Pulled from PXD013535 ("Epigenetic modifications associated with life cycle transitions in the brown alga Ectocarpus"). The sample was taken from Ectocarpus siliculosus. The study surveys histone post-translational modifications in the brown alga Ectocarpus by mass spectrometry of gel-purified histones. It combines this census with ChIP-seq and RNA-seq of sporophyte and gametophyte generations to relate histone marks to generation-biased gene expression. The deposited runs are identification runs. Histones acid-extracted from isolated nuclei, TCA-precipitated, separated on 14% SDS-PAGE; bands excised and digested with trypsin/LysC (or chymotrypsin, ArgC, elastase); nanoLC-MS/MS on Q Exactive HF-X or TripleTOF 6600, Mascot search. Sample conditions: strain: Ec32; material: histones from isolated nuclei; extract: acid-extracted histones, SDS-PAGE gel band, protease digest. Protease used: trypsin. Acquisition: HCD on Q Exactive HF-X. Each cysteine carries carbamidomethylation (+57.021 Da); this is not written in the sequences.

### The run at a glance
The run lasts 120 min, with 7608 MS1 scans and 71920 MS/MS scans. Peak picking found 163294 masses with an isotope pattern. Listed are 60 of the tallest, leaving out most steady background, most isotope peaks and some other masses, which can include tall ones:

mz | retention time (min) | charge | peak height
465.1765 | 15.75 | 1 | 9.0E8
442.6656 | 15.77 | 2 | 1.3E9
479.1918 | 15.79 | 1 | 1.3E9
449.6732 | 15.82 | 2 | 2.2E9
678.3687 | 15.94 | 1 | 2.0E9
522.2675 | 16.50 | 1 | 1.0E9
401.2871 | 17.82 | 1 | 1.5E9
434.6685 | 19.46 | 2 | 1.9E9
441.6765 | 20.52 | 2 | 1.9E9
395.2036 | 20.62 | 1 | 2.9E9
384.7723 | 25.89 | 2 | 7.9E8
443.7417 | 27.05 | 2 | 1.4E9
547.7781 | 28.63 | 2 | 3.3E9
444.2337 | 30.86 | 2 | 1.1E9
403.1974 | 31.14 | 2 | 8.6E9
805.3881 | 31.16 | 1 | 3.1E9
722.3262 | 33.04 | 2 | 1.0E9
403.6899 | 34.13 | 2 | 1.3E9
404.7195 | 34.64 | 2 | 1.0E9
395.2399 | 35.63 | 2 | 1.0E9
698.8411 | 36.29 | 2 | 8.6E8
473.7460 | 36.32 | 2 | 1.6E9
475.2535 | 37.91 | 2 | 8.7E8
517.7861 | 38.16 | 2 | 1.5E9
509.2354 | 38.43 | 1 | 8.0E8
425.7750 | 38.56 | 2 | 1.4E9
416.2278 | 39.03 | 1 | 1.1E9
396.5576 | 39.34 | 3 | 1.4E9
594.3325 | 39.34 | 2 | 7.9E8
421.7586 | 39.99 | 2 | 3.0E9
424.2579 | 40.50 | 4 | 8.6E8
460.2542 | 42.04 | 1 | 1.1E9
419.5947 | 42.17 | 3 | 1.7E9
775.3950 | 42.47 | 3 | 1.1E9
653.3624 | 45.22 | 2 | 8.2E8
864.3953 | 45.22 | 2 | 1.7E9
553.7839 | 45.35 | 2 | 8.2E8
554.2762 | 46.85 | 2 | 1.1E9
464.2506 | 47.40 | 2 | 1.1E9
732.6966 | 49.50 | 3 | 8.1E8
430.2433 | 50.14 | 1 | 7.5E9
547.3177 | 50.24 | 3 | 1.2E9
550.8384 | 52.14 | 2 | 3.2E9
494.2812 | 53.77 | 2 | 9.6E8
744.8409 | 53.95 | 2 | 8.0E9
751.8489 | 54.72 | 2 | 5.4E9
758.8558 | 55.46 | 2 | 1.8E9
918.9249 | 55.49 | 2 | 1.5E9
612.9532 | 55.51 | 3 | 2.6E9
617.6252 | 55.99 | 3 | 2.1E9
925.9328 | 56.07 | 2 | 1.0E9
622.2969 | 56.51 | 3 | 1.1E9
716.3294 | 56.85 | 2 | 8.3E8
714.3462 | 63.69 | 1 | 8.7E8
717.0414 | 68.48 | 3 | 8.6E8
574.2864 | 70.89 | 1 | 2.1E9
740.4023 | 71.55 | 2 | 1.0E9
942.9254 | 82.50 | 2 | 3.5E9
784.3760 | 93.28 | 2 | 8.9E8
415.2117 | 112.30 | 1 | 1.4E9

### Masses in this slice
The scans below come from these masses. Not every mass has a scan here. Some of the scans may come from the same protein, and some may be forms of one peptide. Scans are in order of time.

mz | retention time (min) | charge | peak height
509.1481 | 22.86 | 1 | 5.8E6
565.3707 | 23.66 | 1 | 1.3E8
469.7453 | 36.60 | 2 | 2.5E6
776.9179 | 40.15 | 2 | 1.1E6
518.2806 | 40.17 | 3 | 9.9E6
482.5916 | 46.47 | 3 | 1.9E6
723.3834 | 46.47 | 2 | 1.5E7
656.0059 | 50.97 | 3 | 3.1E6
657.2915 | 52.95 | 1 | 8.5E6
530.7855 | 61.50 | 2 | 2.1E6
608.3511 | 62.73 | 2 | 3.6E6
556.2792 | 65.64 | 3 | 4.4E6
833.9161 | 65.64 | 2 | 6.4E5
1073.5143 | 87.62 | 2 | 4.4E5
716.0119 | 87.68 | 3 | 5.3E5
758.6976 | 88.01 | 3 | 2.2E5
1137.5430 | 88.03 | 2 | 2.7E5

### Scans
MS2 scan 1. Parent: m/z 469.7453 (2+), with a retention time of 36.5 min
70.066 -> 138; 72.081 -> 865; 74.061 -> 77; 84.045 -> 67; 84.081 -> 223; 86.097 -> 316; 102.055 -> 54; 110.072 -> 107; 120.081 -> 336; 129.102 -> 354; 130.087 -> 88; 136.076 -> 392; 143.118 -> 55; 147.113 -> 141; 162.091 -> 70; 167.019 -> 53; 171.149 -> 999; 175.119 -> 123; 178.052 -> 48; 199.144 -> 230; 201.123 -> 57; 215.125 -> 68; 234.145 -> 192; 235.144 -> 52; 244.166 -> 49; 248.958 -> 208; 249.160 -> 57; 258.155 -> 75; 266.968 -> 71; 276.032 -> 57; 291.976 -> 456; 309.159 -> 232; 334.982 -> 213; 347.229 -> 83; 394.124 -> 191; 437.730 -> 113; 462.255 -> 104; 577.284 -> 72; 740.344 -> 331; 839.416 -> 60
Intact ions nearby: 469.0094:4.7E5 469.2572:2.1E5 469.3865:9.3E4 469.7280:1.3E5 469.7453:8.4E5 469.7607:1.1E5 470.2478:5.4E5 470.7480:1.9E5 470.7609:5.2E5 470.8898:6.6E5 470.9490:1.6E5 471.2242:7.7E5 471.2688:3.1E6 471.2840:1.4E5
ID: VVYDDLSK, 0.99
Peak assignments: 72.081 is imm(V); 84.081 is imm(K-NH3); 86.097 is imm(L/I); 129.102 is y1-H2O; 130.087 is y1-NH3; 136.076 is imm(Y); 147.113 is y1; 171.149 is a2; 199.144 is b2; 201.123 is internal-LS; 234.145 is y2; 347.229 is y3; 394.124 is internal-YDD; 462.255 is y4; 577.284 is y5; 740.344 is y6; 839.416 is y7

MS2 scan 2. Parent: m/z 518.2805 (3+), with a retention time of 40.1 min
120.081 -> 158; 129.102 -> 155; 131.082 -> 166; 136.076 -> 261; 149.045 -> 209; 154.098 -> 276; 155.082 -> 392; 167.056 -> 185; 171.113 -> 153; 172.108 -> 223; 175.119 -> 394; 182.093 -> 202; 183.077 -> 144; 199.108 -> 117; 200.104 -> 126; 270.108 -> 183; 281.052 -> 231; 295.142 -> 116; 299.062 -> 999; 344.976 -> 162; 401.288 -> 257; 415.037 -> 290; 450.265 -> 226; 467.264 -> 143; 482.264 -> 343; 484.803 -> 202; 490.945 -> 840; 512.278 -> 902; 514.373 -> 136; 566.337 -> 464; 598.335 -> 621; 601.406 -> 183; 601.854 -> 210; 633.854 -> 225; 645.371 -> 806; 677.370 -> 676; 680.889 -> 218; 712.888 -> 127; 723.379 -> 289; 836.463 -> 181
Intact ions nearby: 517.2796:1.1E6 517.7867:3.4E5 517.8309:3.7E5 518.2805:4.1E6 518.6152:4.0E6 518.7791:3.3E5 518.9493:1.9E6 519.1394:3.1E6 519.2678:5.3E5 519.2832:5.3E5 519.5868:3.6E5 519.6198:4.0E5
ID: QASAYRQM[Oxidation]SLLLR, 0.99
Peak assignments: 136.076 is imm(Y); 172.108 is a2; 175.119 is y1; 182.093 is b2-H2O; 183.077 is b2-NH3; 200.104 is b2; 270.108 is b3-NH3; 401.288 is y3; 512.278 is p-H2O+++; 514.373 is y4; 566.337 is y9-CH4SO++; 598.335 is y9++; 601.406 is y5; 601.854 is y10-CH4SO++; 633.854 is y10++; 645.371 is y11-CH4SO++; 677.370 is y11++; 680.889 is y12-CH4SO++; 712.888 is y12++

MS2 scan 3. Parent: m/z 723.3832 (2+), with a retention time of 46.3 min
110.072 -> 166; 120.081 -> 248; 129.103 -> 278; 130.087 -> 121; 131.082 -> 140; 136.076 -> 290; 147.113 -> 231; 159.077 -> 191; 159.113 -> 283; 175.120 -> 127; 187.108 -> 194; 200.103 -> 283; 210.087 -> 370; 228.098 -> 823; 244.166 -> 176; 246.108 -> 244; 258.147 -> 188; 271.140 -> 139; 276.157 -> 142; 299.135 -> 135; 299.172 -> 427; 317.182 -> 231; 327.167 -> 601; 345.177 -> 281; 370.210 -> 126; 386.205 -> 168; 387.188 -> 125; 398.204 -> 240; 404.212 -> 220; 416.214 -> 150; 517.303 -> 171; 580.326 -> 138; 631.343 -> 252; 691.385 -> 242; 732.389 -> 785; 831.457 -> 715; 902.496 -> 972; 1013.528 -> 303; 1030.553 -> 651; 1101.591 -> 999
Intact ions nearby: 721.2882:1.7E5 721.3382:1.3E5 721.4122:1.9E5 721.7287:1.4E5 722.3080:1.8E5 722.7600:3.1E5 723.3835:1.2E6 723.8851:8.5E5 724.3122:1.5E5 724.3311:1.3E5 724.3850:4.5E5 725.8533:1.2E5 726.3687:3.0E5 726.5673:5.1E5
ID: ASSVAQAVTNLQEK, 0.99
Peak assignments: 129.103 is y1-H2O; 130.087 is y1-NH3; 131.082 is a2; 147.113 is y1; 159.077 is b2; 159.113 is internal-SV-CO; 187.108 is internal-SV; 200.103 is internal-AQ; 228.098 is b3-H2O; 246.108 is b3; 258.147 is y2-H2O; 271.140 is internal-AQA; 276.157 is y2; 299.172 is internal-VAQ; 317.182 is a4; 327.167 is b4-H2O; 345.177 is b4; 370.210 is internal-VAQA; 386.205 is y3-H2O; 387.188 is y3-NH3; 398.204 is b5-H2O; 404.212 is y3; 416.214 is b5; 517.303 is y4; 631.343 is y5; 732.389 is y6; 831.457 is y7; 902.496 is y8; 1013.528 is y9-NH3; 1030.553 is y9; 1101.591 is y10

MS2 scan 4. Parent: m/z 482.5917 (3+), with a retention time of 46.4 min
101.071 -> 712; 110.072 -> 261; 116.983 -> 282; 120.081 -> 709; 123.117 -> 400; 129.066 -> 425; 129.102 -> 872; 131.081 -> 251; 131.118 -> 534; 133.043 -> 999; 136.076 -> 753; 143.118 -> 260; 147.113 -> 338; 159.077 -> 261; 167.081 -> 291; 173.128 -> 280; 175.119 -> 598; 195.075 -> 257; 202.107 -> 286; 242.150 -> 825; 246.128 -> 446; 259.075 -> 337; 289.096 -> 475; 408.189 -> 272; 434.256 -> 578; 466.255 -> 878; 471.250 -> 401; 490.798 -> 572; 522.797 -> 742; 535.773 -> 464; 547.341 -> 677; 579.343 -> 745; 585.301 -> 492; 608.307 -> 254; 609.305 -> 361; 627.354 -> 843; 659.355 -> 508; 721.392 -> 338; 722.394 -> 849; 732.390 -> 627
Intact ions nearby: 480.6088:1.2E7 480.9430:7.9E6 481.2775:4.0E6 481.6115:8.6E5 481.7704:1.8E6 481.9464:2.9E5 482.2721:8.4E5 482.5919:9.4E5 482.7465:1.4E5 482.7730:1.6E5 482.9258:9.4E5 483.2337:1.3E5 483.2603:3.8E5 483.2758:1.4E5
The same neutral mass as scan 3, in a different charge state and at about the same time. Shared peaks include scan 3's b2, y1 and y6.
ID: ASSVAQAVTNLQEK, 0.60 / anything else, 0.40
Peak assignments: 101.071 is imm(Q); 129.102 is y1-H2O; 131.081 is a2; 147.113 is y1; 159.077 is b2; 732.390 is y6

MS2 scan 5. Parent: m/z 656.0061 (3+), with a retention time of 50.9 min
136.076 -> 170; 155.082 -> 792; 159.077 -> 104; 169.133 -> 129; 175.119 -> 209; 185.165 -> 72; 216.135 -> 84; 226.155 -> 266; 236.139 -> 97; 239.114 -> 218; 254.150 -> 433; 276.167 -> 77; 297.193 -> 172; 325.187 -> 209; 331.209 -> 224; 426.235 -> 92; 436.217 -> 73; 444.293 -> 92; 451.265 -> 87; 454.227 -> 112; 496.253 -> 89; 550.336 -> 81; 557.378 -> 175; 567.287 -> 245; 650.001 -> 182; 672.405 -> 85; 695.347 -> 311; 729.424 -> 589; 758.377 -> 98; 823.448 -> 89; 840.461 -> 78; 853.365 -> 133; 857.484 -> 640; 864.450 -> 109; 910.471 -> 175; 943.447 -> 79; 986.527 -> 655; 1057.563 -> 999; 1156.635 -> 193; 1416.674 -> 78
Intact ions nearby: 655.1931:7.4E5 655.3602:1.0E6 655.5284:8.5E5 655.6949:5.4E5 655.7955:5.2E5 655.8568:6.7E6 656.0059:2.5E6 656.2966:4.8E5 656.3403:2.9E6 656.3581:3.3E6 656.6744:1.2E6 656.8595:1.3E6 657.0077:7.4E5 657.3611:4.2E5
ID: HTLVVYDDLSKQASAYR, 0.99
Peak assignments: 136.076 is imm(Y); 175.119 is y1; 239.114 is b2; 451.265 is b4; 496.253 is y4; 550.336 is b5; 567.287 is y5; 650.001 is p-H2O+++; 695.347 is y6; 758.377 is y13++; 823.448 is y7; 864.450 is y15++; 910.471 is y8; 943.447 is b8; 1416.674 is y12
Likely interfering peptide: GPVAEQGDLIGVR/2 at m/z 655.86, with 155.082 is b2; 254.150 is b3; 325.187 is b4; 331.209 is y3; 444.293 is y4; 454.227 is b5; 557.378 is y5; 672.405 is y6; 729.424 is y7; 857.484 is y8; 986.527 is y9; 1057.563 is y10; 1156.635 is y11

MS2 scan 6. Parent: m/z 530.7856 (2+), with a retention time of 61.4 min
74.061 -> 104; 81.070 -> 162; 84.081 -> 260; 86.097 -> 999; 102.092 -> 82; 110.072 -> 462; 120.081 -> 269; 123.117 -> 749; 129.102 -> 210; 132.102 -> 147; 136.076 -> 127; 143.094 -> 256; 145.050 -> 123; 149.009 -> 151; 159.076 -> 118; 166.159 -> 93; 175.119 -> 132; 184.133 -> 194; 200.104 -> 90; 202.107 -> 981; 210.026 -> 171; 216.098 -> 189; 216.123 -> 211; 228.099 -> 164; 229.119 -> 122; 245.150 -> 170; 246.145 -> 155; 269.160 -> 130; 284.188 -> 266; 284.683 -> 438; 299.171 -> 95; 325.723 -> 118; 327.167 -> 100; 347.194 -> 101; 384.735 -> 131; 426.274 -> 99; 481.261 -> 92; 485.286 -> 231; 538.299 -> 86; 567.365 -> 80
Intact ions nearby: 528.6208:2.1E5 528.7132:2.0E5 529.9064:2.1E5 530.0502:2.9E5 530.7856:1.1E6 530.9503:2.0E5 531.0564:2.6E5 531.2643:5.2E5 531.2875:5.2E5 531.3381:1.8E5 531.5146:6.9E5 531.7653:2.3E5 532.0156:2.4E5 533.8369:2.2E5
Compared with scan 3, this peptide measures about 385.20 Da lighter. Recurring here: scan 3's b2. Shifted by that mass: that scan's y4 to 132.102 (y1 here), y5 to 246.145 (y2 here), y6 to 347.194 (y3 here).
ID: ASSVAQAVTNL, 0.75 / anything else, 0.25
Peak assignments: 74.061 is imm(T); 86.097 is imm(L/I); 132.102 is y1; 159.076 is b2; 228.099 is b3-H2O; 229.119 is y2-NH3; 246.145 is y2; 299.171 is internal-VAQ; 327.167 is b4-H2O; 347.194 is y3

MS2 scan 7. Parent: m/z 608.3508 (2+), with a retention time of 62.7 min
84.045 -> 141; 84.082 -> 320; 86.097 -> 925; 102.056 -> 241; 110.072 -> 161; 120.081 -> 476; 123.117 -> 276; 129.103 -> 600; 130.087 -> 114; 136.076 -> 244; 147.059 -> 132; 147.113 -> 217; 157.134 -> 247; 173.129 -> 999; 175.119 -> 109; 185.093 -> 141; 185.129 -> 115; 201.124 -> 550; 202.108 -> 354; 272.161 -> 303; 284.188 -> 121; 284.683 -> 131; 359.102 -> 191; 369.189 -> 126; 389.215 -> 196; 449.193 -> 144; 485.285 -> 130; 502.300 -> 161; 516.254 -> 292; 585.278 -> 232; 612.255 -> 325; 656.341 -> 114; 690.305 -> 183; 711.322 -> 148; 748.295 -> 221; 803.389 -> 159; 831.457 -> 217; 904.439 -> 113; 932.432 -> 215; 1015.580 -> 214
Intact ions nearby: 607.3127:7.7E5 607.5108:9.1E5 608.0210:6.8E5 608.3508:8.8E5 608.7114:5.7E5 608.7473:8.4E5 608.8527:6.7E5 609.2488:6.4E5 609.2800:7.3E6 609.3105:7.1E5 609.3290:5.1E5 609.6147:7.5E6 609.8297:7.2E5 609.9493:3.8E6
ID: SIALDTIINQK, 0.99
Peak assignments: 84.045 is imm(Q-NH3); 84.082 is imm(K-NH3); 86.097 is imm(L/I); 129.103 is y1-H2O; 130.087 is y1-NH3; 147.113 is y1; 173.129 is a2; 201.124 is b2; 272.161 is b3; 389.215 is y3; 502.300 is y4; 831.457 is y7; 1015.580 is y9

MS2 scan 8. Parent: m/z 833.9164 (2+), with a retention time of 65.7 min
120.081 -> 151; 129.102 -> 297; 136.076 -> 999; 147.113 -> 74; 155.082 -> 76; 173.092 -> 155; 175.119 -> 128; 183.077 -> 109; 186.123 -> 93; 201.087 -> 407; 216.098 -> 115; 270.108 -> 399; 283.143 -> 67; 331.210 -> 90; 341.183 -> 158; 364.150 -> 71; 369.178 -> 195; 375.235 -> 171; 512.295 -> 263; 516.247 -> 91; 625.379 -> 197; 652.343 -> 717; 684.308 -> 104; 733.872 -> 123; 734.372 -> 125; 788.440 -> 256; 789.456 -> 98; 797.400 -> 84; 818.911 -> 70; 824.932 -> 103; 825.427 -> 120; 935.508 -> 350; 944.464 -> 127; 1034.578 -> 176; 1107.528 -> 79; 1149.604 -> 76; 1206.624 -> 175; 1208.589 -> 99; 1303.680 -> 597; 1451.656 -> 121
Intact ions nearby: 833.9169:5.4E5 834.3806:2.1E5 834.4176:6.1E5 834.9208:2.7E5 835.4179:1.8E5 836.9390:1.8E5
ID: EAYPGDVFYLHSRL, 0.99
Peak assignments: 120.081 is imm(F); 136.076 is imm(Y); 155.082 is internal-PG; 173.092 is a2; 183.077 is b2-H2O; 201.087 is b2; 270.108 is internal-PGD; 364.150 is b3; 369.178 is internal-PGDV; 375.235 is y3; 512.295 is y4; 516.247 is internal-PGDVF; 625.379 is y5; 652.343 is y11++; 733.872 is y12++; 734.372 is y12++ M+1; 788.440 is y6; 935.508 is y7; 1034.578 is y8; 1149.604 is y9; 1206.624 is y10; 1303.680 is y11

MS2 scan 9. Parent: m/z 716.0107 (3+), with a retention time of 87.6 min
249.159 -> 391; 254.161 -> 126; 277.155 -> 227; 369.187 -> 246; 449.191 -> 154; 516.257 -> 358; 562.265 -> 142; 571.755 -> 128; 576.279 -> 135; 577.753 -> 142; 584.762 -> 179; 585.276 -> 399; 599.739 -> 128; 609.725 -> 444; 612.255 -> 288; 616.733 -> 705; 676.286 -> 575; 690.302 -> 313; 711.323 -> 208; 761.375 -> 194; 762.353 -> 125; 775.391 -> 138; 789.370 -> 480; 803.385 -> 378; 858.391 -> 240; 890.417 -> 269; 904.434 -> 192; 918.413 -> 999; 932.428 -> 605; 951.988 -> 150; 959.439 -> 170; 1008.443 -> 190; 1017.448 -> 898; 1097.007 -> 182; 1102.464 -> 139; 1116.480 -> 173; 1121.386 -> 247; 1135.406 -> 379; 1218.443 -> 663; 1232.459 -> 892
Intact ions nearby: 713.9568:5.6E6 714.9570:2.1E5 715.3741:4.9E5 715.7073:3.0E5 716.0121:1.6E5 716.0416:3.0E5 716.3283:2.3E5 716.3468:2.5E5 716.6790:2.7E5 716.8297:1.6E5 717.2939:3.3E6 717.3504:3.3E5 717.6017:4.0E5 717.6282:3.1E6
ID: YIAPYTGAAIAEYFM[Oxidation]YTGK, 0.30 / anything else, 0.70
Peak assignments: 249.159 is a2; 277.155 is b2; 762.353 is y6

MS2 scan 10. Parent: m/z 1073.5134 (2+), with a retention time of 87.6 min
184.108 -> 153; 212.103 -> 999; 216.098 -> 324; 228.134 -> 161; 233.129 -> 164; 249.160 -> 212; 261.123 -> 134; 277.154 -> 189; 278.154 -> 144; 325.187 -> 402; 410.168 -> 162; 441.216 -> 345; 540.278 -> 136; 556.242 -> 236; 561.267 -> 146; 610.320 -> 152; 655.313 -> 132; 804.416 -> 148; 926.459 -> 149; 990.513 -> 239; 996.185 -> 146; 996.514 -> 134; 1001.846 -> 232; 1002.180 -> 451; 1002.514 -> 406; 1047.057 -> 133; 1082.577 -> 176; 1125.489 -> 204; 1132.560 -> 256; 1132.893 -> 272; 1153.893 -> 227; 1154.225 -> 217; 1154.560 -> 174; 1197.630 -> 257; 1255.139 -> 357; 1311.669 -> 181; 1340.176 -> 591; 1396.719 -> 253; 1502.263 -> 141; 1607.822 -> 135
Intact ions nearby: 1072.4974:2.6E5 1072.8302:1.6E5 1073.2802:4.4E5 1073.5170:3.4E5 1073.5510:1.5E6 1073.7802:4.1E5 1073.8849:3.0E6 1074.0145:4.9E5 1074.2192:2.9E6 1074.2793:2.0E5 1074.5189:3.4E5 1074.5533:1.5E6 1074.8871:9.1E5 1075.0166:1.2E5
ID: YIAPYTGAAIAEYFM[Oxidation]YTGK, 0.35 / anything else, 0.65
Peak assignments: 249.160 is a2; 277.154 is b2; 655.313 is y11++; 1125.489 is y9

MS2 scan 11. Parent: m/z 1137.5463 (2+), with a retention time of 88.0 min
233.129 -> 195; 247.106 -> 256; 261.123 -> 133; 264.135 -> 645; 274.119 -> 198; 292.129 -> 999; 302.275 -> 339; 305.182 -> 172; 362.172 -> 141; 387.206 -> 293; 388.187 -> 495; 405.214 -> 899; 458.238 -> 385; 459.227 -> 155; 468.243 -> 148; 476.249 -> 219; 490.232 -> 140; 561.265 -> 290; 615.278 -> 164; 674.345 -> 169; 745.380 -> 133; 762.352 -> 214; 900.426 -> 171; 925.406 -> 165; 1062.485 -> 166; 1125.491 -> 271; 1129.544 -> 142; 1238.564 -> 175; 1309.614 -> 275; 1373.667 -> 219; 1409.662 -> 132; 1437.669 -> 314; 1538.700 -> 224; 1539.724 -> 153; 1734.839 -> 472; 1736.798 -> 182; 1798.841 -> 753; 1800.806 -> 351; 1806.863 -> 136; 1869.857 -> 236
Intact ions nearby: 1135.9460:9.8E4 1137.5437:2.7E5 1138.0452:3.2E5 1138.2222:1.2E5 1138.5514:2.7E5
ID: QYIAPYTGAAIAEYFM[Oxidation]YTGK, 0.99
Peak assignments: 233.129 is internal-PY-CO; 261.123 is internal-PY; 264.135 is a2; 274.119 is b2-H2O; 292.129 is b2; 305.182 is y3; 362.172 is internal-PYT; 387.206 is b3-H2O; 388.187 is b3-NH3; 405.214 is b3; 458.238 is b4-H2O; 459.227 is b4-NH3; 468.243 is y4; 476.249 is b4; 490.232 is internal-PYTGA; 561.265 is internal-PYTGAA; 615.278 is y5; 762.352 is y6; 925.406 is y7; 1125.491 is y9; 1238.564 is y10; 1309.614 is y11; 1373.667 is y13-CH4SO; 1437.669 is y13; 1538.700 is y14; 1734.839 is y16-CH4SO; 1798.841 is y16; 1806.863 is b16; 1869.857 is y17

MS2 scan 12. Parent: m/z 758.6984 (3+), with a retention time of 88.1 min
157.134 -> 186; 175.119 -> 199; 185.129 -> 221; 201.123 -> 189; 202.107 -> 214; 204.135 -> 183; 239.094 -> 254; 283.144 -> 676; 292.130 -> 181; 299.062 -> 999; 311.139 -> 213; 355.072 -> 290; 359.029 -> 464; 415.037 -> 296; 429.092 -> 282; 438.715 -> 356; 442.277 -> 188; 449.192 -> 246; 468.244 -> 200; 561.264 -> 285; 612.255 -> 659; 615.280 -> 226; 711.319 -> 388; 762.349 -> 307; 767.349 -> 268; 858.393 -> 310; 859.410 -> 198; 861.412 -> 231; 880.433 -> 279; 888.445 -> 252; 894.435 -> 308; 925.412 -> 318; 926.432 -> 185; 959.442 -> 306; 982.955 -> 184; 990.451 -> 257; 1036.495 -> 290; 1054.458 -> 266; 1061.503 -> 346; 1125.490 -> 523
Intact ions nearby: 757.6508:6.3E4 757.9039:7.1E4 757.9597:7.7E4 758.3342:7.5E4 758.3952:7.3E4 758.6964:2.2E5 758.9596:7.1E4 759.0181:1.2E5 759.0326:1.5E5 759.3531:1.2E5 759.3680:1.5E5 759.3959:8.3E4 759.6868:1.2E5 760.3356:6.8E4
The same neutral mass as scan 11, at another charge and at about the same time. Shared peaks include that scan's b2, y4, y5, y6, y7 and y9.
ID: QYIAPYTGAAIAEYFM[Oxidation]YTGK, 0.99
Peak assignments: 204.135 is y2; 292.130 is b2; 468.244 is y4; 561.264 is internal-PYTGAA; 615.280 is y5; 762.349 is y6; 861.412 is y7-CH4SO; 894.435 is b8; 925.412 is y7; 926.432 is y17-H2O++; 990.451 is y8-CH4SO; 1054.458 is y8; 1125.490 is y9

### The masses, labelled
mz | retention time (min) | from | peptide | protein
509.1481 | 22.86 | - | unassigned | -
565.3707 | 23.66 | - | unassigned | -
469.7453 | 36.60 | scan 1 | VVYDDLSK | atpA
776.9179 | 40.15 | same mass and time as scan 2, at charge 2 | QASAYRQM[Oxidation]SLLLR | atpA
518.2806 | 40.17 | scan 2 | QASAYRQM[Oxidation]SLLLR | atpA
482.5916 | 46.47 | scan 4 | ASSVAQAVTNLQEK (uncertain) | atpA, if the peptide is right
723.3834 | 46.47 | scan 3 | ASSVAQAVTNLQEK | atpA
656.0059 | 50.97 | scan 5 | HTLVVYDDLSKQASAYR | atpA
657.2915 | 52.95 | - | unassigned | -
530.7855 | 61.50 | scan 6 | ASSVAQAVTNL (uncertain) | atpA, if the peptide is right
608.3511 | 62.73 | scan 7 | SIALDTIINQK | atpA
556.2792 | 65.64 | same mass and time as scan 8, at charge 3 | EAYPGDVFYLHSRL | atpA
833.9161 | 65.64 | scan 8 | EAYPGDVFYLHSRL | atpA
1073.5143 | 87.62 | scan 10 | YIAPYTGAAIAEYFM[Oxidation]YTGK (only a guess) | atpA, if the peptide is right
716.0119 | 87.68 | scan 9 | YIAPYTGAAIAEYFM[Oxidation]YTGK (only a guess) | atpA, if the peptide is right
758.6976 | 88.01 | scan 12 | QYIAPYTGAAIAEYFM[Oxidation]YTGK | atpA
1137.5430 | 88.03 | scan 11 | QYIAPYTGAAIAEYFM[Oxidation]YTGK | atpA

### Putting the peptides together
- Scans 1, 2, 3, 5, 7, 8, 11 and 12: 7 peptides of ATP synthase subunit alpha, chloroplastic (atpA, D1J797). These scans cover residues 176-186, 201-214, 234-277 and 283-296 of its 501 residues. Scans 4, 6, 9 and 10 may belong here too.